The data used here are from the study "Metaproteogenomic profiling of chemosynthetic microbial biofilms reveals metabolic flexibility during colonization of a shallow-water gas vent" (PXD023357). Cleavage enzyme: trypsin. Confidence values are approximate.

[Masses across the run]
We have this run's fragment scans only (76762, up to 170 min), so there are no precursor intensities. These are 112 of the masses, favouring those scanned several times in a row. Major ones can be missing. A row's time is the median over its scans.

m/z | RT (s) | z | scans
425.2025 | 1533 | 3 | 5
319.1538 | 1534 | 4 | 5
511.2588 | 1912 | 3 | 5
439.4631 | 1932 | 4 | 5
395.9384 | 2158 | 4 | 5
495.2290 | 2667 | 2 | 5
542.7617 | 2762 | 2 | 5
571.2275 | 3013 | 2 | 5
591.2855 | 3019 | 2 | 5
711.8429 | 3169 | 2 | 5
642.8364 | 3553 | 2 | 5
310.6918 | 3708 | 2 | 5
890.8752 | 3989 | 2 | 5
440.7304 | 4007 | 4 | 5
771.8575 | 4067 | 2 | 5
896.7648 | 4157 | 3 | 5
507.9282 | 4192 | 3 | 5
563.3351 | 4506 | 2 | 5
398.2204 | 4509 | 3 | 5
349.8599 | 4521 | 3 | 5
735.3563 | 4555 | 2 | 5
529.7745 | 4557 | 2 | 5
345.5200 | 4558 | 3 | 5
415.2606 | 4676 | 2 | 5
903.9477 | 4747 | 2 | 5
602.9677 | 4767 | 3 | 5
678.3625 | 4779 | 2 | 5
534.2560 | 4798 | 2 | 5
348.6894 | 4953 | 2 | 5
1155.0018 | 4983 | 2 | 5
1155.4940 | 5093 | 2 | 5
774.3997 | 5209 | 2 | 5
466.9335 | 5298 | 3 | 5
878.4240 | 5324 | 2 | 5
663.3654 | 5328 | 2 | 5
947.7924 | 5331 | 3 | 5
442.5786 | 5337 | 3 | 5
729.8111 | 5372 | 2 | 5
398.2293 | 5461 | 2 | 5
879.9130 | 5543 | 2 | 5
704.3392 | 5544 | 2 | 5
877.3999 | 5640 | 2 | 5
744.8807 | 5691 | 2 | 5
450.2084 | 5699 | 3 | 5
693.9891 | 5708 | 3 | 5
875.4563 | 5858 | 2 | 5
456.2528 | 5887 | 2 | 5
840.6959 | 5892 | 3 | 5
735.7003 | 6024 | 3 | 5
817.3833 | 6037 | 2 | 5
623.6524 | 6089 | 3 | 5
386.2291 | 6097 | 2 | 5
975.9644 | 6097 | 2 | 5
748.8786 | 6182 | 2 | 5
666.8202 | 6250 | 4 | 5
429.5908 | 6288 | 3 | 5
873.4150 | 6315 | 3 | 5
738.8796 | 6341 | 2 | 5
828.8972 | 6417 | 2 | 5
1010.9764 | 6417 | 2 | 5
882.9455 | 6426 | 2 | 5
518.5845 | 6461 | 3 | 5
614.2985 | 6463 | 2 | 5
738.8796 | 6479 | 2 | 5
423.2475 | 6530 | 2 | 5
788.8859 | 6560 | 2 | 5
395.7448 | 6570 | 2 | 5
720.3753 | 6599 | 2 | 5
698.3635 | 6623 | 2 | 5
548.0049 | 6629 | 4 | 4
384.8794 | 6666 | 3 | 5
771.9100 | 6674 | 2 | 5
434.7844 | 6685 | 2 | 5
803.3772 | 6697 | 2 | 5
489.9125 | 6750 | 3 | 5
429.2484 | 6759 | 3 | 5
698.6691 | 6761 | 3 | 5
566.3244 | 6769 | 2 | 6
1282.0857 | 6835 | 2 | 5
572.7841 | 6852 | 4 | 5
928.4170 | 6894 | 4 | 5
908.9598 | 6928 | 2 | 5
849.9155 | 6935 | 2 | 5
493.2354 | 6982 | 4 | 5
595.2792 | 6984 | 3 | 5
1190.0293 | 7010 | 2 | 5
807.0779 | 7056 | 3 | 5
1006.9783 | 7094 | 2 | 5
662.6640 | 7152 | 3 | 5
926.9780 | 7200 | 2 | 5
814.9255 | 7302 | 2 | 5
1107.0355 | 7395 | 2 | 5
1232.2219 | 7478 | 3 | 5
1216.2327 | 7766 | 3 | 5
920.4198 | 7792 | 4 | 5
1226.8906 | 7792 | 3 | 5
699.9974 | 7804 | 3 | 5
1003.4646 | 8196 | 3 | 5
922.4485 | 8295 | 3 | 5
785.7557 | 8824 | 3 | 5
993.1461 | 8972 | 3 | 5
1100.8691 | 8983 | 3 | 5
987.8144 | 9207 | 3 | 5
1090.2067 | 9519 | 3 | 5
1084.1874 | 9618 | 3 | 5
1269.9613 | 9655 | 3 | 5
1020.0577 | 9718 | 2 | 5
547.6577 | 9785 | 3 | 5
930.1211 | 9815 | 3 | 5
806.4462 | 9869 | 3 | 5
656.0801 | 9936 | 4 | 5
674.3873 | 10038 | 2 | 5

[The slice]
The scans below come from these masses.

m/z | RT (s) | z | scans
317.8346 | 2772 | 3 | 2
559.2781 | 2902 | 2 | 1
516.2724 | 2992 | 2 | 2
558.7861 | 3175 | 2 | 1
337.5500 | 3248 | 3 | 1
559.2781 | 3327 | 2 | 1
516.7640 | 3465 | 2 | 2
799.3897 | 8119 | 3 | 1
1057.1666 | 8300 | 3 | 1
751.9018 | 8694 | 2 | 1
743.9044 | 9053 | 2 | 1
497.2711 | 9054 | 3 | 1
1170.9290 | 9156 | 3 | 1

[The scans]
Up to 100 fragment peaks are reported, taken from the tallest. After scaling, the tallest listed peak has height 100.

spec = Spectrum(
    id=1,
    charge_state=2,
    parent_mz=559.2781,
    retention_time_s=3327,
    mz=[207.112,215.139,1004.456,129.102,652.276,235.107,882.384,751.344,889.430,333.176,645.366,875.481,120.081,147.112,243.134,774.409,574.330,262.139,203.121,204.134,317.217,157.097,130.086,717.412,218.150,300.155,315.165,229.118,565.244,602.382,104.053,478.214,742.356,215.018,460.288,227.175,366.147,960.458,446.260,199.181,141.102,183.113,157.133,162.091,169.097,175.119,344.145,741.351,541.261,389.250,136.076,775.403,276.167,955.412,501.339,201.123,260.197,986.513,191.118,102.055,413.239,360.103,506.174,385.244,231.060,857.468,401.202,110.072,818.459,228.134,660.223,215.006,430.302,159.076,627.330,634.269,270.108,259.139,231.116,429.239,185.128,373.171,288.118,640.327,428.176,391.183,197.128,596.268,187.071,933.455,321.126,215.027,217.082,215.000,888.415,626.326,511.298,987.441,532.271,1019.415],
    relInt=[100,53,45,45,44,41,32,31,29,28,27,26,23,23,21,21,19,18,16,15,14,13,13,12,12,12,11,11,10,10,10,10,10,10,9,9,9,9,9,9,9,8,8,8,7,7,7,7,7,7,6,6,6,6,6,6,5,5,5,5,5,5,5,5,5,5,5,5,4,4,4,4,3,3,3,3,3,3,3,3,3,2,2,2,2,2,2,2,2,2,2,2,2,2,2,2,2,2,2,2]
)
Proposed sequence: LN[Deamidated]DEANALTR
Reliability: 0.99
Ions assigned:
y1: 175.12
y2: 276.17
y3: 389.25
y4: 460.29
y5: 574.33
y6: 645.37
y7: 774.41
y8: 889.43
y9: 1004.46
b2: 229.12
b3: 344.15
y2-17: 259.14
y9-17: 987.44
a2: 201.12
imm. E: 102.06

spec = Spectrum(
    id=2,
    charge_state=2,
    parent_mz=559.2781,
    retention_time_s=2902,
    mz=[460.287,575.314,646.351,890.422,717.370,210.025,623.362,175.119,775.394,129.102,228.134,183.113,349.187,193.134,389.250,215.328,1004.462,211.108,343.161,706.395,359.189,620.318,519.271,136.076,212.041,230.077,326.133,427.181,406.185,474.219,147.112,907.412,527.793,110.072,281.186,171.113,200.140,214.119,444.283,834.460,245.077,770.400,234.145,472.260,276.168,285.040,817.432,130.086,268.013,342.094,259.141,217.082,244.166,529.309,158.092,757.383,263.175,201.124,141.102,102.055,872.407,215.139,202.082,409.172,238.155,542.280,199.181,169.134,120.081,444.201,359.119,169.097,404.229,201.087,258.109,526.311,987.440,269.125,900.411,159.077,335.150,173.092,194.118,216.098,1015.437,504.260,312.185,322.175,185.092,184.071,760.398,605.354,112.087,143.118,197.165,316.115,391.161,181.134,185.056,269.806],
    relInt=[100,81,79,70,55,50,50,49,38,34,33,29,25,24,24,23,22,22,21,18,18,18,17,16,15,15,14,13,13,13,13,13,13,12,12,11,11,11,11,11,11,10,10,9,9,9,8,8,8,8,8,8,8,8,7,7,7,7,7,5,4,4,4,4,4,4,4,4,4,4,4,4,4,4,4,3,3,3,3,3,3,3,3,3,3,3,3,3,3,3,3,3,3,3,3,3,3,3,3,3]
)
The same precursor as scan 1, but 7 min earlier. A modification may sit on another residue here, which would move the fragments between the two sites. Recurring here: that scan's y1, y2, y3, y4 and y9.
Proposed sequence: LNDEAN[Deamidated]ALTR
Reliability: 0.99
Ions assigned:
y1: 175.12
y2: 276.17
y3: 389.25
y4: 460.29
y5: 575.31
y6: 646.35
y7: 775.39
y8: 890.42
y9: 1004.46
b2: 228.13
b3: 343.16
y1-17: 158.09
y2-17: 259.14
y7-18: 757.38
y8-18: 872.41
y9-17: 987.44
b2-17: 211.11
b3-17: 326.13
a2: 200.14
internal EA-28: 173.09
internal EA: 201.09
internal ND-28: 202.08
internal LT: 215.14
internal DE-28: 217.08
internal ND: 230.08
internal DE: 245.08
internal AN[Deamidated]A: 258.11
internal DEA: 316.12
internal NDE: 359.12
imm. E: 102.06
imm. R-17: 112.09

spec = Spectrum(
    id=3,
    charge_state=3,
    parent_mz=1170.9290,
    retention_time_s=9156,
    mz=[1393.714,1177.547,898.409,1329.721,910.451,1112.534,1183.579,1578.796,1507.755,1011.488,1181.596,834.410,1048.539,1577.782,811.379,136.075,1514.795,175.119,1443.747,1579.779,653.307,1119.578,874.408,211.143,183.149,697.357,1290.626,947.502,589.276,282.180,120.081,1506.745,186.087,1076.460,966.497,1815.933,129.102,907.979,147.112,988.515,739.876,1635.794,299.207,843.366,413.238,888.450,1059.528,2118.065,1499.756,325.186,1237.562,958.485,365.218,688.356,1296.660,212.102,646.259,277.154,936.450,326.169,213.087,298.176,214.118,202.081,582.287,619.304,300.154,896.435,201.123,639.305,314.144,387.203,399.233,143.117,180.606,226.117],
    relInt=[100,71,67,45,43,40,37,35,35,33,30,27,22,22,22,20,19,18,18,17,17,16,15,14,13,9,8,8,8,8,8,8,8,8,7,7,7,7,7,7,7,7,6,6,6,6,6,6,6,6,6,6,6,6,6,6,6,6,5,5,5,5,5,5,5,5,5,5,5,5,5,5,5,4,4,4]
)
Proposed sequence: GVGLYEPIHGSAPDIAGQGIANPLATISSASM[Oxidation]MLR
Reliability: 0.55
Next best: GVGLYEPIHGSAPDIAGQGIANPLATISSASMM[Oxidation]LR 0.45
Ions assigned for the leading candidate:
y1: 175.12
y5: 653.31
y7: 811.38
y8: 898.41
y9: 1011.49
y10: 1112.53
y11: 1183.58
y12: 1296.66
y13: 1393.71
y13^2: 697.36
y14: 1507.76
y15: 1578.80
b3: 214.12
b6: 619.30
b9: 966.50
b12: 1181.60
b15: 1506.75
b16: 1577.78
b19^2: 910.45
b22: 2118.07
b22^2: 1059.53
y8-64: 834.41
y10-64: 1048.54
y11-64: 1119.58
y13-64: 1329.72
y13-18^2: 688.36
y15-64: 1514.80
b12-18^2: 582.29
b20-17^2: 958.49
a2: 129.10
internal PI-28: 183.15
internal GQ: 186.09
internal IS: 201.12
internal PI: 211.14
internal NP: 212.10
internal PD: 213.09
internal LY: 277.15
internal PLA: 282.18
internal DIA: 300.15
internal AGQG: 314.14
internal NPL: 325.19
internal PDI: 326.17
imm. Y: 136.08

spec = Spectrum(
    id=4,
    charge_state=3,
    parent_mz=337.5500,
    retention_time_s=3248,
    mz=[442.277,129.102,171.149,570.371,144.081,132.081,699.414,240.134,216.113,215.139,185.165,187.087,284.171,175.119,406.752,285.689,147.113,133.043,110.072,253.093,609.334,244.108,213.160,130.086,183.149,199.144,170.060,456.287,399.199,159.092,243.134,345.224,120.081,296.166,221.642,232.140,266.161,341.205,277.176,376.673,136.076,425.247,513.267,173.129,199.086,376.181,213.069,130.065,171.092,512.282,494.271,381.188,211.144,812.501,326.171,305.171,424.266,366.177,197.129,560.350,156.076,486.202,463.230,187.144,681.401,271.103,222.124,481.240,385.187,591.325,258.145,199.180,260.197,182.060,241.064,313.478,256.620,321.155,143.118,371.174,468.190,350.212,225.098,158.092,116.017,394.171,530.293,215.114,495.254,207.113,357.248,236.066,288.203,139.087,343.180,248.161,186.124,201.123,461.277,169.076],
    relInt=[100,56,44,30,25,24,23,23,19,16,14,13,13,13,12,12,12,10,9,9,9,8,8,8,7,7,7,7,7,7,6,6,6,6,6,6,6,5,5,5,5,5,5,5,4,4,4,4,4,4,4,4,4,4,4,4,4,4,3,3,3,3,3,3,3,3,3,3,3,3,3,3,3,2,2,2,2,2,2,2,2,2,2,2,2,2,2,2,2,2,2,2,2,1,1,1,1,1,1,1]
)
Proposed sequence: VVLEKPIGR
Reliability: 0.99
Ions assigned:
y1: 175.12
y2: 232.14
y3: 345.22
y4: 442.28
y4^2: 221.64
y5: 570.37
y5^2: 285.69
y6: 699.41
y6^2: 350.21
y7: 812.50
y7^2: 406.75
y8^2: 456.29
b2: 199.14
y1-17: 158.09
y2-17: 215.11
y4-18: 424.27
y4-17: 425.25
y5-17^2: 277.18
y6-18: 681.40
y6-18^2: 341.21
a2: 171.15

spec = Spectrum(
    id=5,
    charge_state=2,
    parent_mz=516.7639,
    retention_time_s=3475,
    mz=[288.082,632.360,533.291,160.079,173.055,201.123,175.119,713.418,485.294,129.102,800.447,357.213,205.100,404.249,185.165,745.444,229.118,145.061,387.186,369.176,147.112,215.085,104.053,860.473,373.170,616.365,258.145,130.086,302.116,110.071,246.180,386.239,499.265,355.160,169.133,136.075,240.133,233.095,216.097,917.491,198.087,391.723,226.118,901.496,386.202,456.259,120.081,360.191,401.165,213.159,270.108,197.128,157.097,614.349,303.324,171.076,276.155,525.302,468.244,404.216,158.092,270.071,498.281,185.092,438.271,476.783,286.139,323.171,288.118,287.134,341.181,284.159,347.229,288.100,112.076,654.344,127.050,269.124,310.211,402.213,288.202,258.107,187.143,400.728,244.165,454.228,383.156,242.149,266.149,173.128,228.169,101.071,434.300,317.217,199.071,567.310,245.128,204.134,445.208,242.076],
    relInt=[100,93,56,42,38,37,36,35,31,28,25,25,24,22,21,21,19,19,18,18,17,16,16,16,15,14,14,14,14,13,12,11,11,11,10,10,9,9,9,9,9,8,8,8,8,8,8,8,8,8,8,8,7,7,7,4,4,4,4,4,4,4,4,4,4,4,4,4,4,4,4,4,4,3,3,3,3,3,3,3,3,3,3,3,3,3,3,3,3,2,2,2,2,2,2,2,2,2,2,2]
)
Proposed sequence: N[Deamidated]GDIVEGTVK
Reliability: 0.99
Ions assigned:
y1: 147.11
y2: 246.18
y3: 347.23
y4: 404.25
y5: 533.29
y6: 632.36
y7: 745.44
y8: 860.47
y9: 917.49
b2: 173.06
b3: 288.08
b4: 401.17
y1-18: 129.10
y1-17: 130.09
y2-18: 228.17
y4-18: 386.24
y5-18^2: 258.15
y6-18: 614.35
b3-18: 270.07
b4-18: 383.16
a2: 145.06
a4: 373.17
internal EGT-18: 270.11
internal GDI: 286.14
internal EGT: 288.12
internal VEGT: 387.19

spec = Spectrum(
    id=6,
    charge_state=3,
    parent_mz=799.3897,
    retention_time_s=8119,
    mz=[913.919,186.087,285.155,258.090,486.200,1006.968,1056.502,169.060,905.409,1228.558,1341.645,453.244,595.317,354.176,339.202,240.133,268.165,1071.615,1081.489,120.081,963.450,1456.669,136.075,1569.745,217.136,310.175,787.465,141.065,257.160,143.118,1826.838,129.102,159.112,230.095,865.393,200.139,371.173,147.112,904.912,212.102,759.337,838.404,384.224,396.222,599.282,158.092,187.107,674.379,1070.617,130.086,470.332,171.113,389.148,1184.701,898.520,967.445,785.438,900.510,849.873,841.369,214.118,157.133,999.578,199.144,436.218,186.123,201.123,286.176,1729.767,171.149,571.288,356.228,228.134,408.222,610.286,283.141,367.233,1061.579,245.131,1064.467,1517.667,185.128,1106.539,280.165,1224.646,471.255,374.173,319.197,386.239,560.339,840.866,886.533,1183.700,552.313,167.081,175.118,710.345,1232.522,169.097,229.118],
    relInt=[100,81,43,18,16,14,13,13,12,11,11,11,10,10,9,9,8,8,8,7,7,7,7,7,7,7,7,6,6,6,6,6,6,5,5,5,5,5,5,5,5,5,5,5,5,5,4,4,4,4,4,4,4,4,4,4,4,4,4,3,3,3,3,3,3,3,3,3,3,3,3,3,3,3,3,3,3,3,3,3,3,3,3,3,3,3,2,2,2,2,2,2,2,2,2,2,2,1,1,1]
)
Proposed sequence: ANVVSVPC[Carbamidomethyl]LDLFNEQEAEYKA
Reliability: 0.99
Ions assigned:
y6: 710.35
y7: 838.40
y8: 967.45
y9: 1081.49
y10: 1228.56
y11: 1341.65
y12: 1456.67
y13: 1569.75
y14: 1729.77
y14^2: 865.39
y15: 1826.84
y15^2: 913.92
y16^2: 963.45
y17^2: 1006.97
y18^2: 1056.50
b2: 186.09
b3: 285.16
b4: 384.22
b5: 471.26
y2-18: 200.14
y2-17: 201.12
y9-17: 1064.47
y15-18^2: 904.91
y15-17^2: 905.41
b2-17: 169.06
b5-18: 453.24
b6-18: 552.31
a2: 158.09
a3: 257.16
a4: 356.23
internal VS-28: 159.11
internal VS-18: 169.10
internal VV-28: 171.15
internal NV-28: 186.12
internal VS: 187.11
internal VV: 199.14
internal NV: 214.12
internal LD: 229.12
internal PC[Carbamidomethyl]-28: 230.10
internal PC[Carbamidomethyl]: 258.09
internal VVS-18: 268.17
internal VVS: 286.18
internal PC[Carbamidomethyl]L: 371.17
internal C[Carbamidomethyl]LD: 389.15
internal PC[Carbamidomethyl]LD: 486.20
imm. F: 120.08
imm. Y: 136.08

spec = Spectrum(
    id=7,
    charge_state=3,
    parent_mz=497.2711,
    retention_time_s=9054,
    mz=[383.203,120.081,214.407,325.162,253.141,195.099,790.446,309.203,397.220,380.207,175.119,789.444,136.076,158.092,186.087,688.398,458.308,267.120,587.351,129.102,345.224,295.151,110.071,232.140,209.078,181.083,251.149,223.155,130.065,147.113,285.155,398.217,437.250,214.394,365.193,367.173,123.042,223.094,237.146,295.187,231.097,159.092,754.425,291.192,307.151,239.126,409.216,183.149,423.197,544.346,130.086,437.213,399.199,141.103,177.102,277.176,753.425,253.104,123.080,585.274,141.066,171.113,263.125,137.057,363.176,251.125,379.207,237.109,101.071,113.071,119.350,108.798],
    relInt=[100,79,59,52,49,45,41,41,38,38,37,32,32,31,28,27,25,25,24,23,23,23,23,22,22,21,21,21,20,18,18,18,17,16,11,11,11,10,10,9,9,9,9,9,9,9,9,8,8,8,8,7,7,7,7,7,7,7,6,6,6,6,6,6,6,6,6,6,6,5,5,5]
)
Proposed sequence: NAVNWLTTELLGR with an M+3 precursor
Reliability: 0.75
Next best: NAVN[Deamidated]WLTTELLGR with an M+2 precursor 0.10
Ions assigned for the leading candidate:
y1: 175.12
y2: 232.14
y3: 345.22
y4: 458.31
y5: 587.35
y6: 688.40
y7: 789.44
b2: 186.09
b3: 285.16
b4: 399.20
b5: 585.27
a2: 158.09
imm. W: 159.09
y7 13C: 790.45

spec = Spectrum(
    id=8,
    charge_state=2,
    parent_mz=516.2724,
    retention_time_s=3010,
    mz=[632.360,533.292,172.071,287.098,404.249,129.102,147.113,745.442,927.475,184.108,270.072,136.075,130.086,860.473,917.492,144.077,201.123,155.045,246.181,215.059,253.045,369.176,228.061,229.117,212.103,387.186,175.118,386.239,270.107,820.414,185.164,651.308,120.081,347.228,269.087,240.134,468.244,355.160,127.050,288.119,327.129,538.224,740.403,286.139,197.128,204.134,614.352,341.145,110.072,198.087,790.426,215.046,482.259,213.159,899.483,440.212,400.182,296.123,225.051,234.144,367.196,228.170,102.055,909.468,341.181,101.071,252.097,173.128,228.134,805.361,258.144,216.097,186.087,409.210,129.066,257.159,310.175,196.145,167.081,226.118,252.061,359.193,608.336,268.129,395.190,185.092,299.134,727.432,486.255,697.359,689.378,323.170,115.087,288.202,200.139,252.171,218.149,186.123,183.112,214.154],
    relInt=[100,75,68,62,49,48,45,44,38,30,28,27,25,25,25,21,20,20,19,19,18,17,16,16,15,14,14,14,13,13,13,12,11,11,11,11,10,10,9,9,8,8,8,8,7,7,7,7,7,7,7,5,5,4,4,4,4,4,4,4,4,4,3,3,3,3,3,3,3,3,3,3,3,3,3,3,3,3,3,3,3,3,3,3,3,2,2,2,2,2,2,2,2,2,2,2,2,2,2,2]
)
Compared with scan 5, this peptide measures about 0.98 Da lighter. The peaks in common include that scan's y2, y3, y4, y5, y6, y7, y8 and y9. Shifted by that mass: that scan's b2 to 172.07, b3 to 287.10, b4 to 400.18.
Proposed sequence: NGDIVEGTVK
Reliability: 0.99
Ions assigned:
y1: 147.11
y2: 246.18
y3: 347.23
y4: 404.25
y5: 533.29
y6: 632.36
y7: 745.44
y8: 860.47
y9: 917.49
b2: 172.07
b3: 287.10
b4: 400.18
y1-18: 129.10
y1-17: 130.09
y2-18: 228.17
y4-18: 386.24
y5-18^2: 258.14
y6-18: 614.35
y7-18: 727.43
y9-18: 899.48
b2-17: 155.05
b3-18: 269.09
b3-17: 270.07
a2: 144.08
internal TV-28: 173.13
internal TV-18: 183.11
internal IV-28: 185.16
internal TV: 201.12
internal IV: 213.16
internal DI: 229.12
internal EGT-18: 270.11
internal GDI: 286.14
internal EGT: 288.12
internal VEGT: 387.19
imm. E: 102.06

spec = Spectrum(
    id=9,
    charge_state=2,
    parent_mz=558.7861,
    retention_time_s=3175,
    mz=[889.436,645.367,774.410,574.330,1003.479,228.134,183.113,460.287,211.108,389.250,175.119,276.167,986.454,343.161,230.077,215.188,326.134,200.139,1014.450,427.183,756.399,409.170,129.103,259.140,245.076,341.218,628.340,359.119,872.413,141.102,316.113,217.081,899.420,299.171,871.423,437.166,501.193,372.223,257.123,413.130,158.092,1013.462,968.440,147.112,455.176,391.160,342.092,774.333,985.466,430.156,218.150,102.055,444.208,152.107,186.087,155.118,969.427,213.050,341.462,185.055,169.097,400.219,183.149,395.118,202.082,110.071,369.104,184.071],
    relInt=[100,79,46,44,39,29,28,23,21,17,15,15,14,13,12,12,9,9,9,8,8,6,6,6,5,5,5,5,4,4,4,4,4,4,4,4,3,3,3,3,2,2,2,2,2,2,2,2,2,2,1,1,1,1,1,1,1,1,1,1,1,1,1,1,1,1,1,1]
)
Compared with scan 1, this peptide measures about 0.98 Da lighter. Recurring here: that scan's y1, y2, y3, y4, y5, y6, y7 and y8. Shifted by that mass: scan 1's b2 to 228.13, b3 to 343.16, y9 to 1003.48.
Proposed sequence: LNDEANALTR
Reliability: 0.99
Ions assigned:
y1: 175.12
y2: 276.17
y3: 389.25
y4: 460.29
y5: 574.33
y6: 645.37
y7: 774.41
y8: 889.44
y9: 1003.48
b2: 228.13
b3: 343.16
y1-17: 158.09
y2-17: 259.14
y3-17: 372.22
y6-17: 628.34
y7-18: 756.40
y8-18: 871.42
y8-17: 872.41
y9-18: 985.47
y9-17: 986.45
b2-17: 211.11
b3-17: 326.13
b4-17: 455.18
a2: 200.14
internal AN: 186.09
internal ND-28: 202.08
internal DE-28: 217.08
internal ND: 230.08
internal DE: 245.08
internal ANA: 257.12
internal NAL: 299.17
internal DEA: 316.11
internal NDE: 359.12
internal NALT: 400.22
internal NDEA: 430.16
imm. E: 102.06

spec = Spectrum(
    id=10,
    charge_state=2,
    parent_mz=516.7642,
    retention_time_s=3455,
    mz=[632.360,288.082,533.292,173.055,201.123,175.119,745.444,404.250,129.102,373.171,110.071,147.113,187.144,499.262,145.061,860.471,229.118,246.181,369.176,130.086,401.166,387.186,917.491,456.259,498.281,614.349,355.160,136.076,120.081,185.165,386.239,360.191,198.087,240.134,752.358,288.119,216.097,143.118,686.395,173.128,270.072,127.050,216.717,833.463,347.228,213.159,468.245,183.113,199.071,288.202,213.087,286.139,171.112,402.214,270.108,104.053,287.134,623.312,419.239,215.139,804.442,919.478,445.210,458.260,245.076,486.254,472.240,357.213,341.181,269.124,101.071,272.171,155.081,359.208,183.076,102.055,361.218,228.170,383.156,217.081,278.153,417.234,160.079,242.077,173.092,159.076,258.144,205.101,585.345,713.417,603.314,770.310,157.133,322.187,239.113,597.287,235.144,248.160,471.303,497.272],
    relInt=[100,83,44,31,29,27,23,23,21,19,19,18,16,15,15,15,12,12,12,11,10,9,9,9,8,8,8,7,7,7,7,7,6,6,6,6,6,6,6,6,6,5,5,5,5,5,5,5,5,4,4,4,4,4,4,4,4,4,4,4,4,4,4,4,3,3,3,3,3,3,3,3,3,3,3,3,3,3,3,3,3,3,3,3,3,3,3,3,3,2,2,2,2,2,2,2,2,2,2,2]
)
The same precursor as scan 5 and at about the same time. Recurring here: scan 5's y2, y3, y4, y5, y6, y7, y8 and y9.
Proposed sequence: N[Deamidated]GDIVEGTVK
Reliability: 0.99
Ions assigned:
y1: 147.11
y2: 246.18
y3: 347.23
y4: 404.25
y5: 533.29
y6: 632.36
y7: 745.44
y8: 860.47
y9: 917.49
b2: 173.06
b3: 288.08
b4: 401.17
y1-18: 129.10
y1-17: 130.09
y2-18: 228.17
y4-18: 386.24
y5-18^2: 258.14
y6-18: 614.35
b3-18: 270.07
b4-18: 383.16
a2: 145.06
a4: 373.17
internal GT: 159.08
internal TV-28: 173.13
internal TV-18: 183.11
internal IV-28: 185.17
internal TV: 201.12
internal IV: 213.16
internal DI: 229.12
internal EGT-18: 270.11
internal GDI: 286.14
internal EGT: 288.12
internal VEGT: 387.19
imm. E: 102.06

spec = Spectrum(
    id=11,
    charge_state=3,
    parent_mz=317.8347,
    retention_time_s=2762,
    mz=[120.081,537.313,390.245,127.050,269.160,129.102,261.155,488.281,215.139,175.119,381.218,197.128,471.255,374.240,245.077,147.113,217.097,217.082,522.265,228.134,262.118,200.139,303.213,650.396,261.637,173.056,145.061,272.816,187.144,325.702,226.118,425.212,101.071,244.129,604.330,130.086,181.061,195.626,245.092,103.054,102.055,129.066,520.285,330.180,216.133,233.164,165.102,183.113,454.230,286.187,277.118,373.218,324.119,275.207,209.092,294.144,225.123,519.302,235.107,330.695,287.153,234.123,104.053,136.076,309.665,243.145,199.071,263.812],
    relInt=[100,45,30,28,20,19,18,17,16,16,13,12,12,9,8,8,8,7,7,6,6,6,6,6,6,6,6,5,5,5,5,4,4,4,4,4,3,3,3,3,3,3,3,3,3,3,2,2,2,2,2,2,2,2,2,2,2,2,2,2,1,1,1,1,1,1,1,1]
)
Proposed sequence: GDEIFSKR
Reliability: 0.99
Ions assigned:
y1: 175.12
y2: 303.21
y3: 390.25
y3^2: 195.63
y4: 537.31
y4^2: 269.16
y5: 650.40
y5^2: 325.70
b2: 173.06
y2-17: 286.19
y3-17: 373.22
y4-18: 519.30
y4-17: 520.29
y6-18^2: 381.22
a2: 145.06
internal SK: 216.13
internal DE-28: 217.08
internal FS-18: 217.10
internal FS: 235.11
internal DE: 245.08
imm. E: 102.06
imm. F: 120.08

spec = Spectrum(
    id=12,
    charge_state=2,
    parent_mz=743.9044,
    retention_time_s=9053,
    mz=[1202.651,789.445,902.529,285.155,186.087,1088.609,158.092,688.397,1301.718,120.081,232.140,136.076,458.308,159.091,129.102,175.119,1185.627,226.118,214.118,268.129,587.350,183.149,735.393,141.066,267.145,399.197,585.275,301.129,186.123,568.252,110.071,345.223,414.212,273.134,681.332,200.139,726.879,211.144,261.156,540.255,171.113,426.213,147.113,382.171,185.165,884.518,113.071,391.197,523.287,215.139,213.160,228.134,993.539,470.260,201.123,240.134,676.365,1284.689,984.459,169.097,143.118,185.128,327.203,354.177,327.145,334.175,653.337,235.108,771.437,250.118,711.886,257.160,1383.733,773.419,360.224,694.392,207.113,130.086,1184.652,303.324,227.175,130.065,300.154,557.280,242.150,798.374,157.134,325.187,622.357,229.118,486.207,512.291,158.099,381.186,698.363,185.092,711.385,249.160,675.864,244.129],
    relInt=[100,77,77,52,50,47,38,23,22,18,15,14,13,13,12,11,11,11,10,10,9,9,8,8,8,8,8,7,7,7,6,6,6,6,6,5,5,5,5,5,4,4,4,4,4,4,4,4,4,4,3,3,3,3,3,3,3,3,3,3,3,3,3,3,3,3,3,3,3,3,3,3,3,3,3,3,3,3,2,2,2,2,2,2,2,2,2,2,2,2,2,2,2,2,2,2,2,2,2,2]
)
Proposed sequence: NAVNWLTTELLGR
Reliability: 0.99
Ions assigned:
y1: 175.12
y2: 232.14
y3: 345.22
y4: 458.31
y5: 587.35
y6: 688.40
y7: 789.45
y8: 902.53
y9: 1088.61
y10: 1202.65
y11: 1301.72
b2: 186.09
b3: 285.16
b4: 399.20
b5: 585.28
b6: 698.36
y7-18: 771.44
y8-18: 884.52
y10-17: 1185.63
y11-17: 1284.69
b3-18: 267.15
b3-17: 268.13
b4-18: 381.19
b4-17: 382.17
b5-17: 568.25
b6-17: 681.33
a2: 158.09
a3: 257.16
a5: 557.28
parent-17^2: 735.39
internal AV-28: 143.12
internal AV: 171.11
internal VN-28: 186.12
internal VN: 214.12
internal LT: 215.14
internal LL: 227.18
internal NW-28: 273.13
internal NW: 301.13
internal NWL: 414.21
imm. W: 159.09

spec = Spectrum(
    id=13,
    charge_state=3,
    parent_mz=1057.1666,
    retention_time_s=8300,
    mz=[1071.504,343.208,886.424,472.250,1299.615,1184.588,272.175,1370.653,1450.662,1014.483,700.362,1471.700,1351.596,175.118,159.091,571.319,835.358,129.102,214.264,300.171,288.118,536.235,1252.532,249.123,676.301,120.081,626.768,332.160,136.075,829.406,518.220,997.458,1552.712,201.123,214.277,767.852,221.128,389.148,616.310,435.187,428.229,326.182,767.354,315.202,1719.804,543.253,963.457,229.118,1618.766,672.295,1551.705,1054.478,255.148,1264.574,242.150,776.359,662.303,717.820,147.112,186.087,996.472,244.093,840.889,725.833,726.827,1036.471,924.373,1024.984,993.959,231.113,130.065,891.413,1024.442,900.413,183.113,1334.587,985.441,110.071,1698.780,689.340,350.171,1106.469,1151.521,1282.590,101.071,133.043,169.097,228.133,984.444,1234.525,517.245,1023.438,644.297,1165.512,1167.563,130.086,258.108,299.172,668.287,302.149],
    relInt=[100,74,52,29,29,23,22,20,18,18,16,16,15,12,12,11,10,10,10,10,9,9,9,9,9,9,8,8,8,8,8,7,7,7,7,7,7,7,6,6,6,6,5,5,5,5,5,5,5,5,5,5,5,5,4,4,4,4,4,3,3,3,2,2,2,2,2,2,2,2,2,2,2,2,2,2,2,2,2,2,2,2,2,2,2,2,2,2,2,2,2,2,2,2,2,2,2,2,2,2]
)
Proposed sequence: WLQDEYKC[Carbamidomethyl]EVVTFTADLGQGEEVEPAR
Reliability: 0.80
Next best: WLQDEYKC[Carbamidomethyl]EVVTFTADIGQGEEVEPAR 0.20
Ions assigned for the leading candidate:
y1: 175.12
y3: 343.21
y4: 472.25
y5: 571.32
y6: 700.36
y7: 829.41
y8: 886.42
y9: 1014.48
y10: 1071.50
y11: 1184.59
y12: 1299.62
y13: 1370.65
y14: 1471.70
y15: 1618.77
y16: 1719.80
b2: 300.17
b3: 428.23
b4: 543.25
b5: 672.30
b6: 835.36
b7: 963.46
b9: 1252.53
b9^2: 626.77
b10: 1351.60
b10^2: 676.30
b11: 1450.66
b11^2: 725.83
b12: 1551.71
b12^2: 776.36
b13: 1698.78
b14^2: 900.41
y3-17: 326.18
y9-18: 996.47
y9-17: 997.46
y10-17: 1054.48
y11-17: 1167.56
y12-17: 1282.59
b9-18: 1234.53
b12-18^2: 767.35
b12-17^2: 767.85
b13-18^2: 840.89
b14-18^2: 891.41
b16-18^2: 984.44
a2: 272.18
internal PA: 169.10
internal VT-18: 183.11
internal GQ: 186.09
internal VT: 201.12
internal TF-28: 221.13
internal EV: 229.12
internal TF-18: 231.11
internal LQ: 242.15
internal QD: 244.09
internal TF: 249.12
internal TAD: 288.12
internal LGQ: 299.17
internal TFT-18: 332.16
internal TFT: 350.17
internal C[Carbamidomethyl]EV: 389.15
internal FTAD: 435.19
internal KC[Carbamidomethyl]EV: 517.25
internal DEYK: 536.24
imm. Q: 101.07
imm. F: 120.08
imm. C(cam): 133.04
imm. Y: 136.08
imm. W: 159.09
b12 13C: 1552.71

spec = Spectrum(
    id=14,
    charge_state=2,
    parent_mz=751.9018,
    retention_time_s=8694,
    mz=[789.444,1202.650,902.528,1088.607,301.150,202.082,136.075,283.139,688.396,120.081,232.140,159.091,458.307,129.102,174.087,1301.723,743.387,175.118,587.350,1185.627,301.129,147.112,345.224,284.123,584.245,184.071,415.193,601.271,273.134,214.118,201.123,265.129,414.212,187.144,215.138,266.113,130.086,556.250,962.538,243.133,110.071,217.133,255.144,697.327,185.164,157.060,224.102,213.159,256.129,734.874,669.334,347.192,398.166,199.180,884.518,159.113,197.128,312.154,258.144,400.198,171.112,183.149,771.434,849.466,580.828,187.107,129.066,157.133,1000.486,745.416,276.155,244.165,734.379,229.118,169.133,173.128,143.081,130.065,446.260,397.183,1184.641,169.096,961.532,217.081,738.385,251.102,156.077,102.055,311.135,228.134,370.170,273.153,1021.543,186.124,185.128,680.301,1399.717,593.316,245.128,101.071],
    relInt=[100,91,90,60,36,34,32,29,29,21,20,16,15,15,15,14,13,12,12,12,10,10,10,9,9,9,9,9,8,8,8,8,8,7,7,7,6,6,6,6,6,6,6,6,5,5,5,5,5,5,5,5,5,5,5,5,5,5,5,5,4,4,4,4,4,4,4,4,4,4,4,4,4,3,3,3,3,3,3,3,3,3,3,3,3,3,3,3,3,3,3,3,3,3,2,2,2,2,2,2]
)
Proposed sequence: NSVNWLTTELLGR
Reliability: 0.99
Ions assigned:
y1: 175.12
y2: 232.14
y3: 345.22
y4: 458.31
y5: 587.35
y6: 688.40
y7: 789.44
y8: 902.53
y9: 1088.61
y10: 1202.65
y11: 1301.72
b2: 202.08
b3: 301.15
b4: 415.19
b5: 601.27
y7-18: 771.43
y8-18: 884.52
y10-18: 1184.64
y10-17: 1185.63
y10-17^2: 593.32
b2-18: 184.07
b3-18: 283.14
b3-17: 284.12
b4-18: 397.18
b4-17: 398.17
b5-17: 584.25
b6-17: 697.33
a2: 174.09
a3: 273.15
parent-17^2: 743.39
internal SV-28: 159.11
internal SV-18: 169.10
internal LG: 171.11
internal VN-28: 186.12
internal SV: 187.11
internal LT-28: 187.14
internal LT-18: 197.13
internal VN: 214.12
internal LT: 215.14
internal EL: 243.13
internal NW-28: 273.13
internal NW: 301.13
internal VNW: 400.20
internal NWL: 414.21
imm. E: 102.06
imm. W: 159.09

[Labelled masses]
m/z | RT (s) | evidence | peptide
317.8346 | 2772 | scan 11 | GDEIFSKR
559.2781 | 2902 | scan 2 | LNDEAN[Deamidated]ALTR
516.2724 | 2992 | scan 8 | NGDIVEGTVK
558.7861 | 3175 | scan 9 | LNDEANALTR
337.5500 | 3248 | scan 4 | VVLEKPIGR
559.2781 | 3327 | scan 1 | LN[Deamidated]DEANALTR
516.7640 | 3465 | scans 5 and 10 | N[Deamidated]GDIVEGTVK
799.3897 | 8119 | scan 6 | ANVVSVPC[Carbamidomethyl]LDLFNEQEAEYKA
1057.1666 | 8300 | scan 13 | WLQDEYKC[Carbamidomethyl]EVVTFTADLGQGEEVEPAR (I or L uncertain)
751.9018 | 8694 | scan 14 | NSVNWLTTELLGR
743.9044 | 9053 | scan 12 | NAVNWLTTELLGR
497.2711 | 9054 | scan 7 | NAVNWLTTELLGR with an M+3 precursor (uncertain)
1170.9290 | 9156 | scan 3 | GVGLYEPIHGSAPDIAGQGIANPLATISSASM[Oxidation]MLR (site uncertain)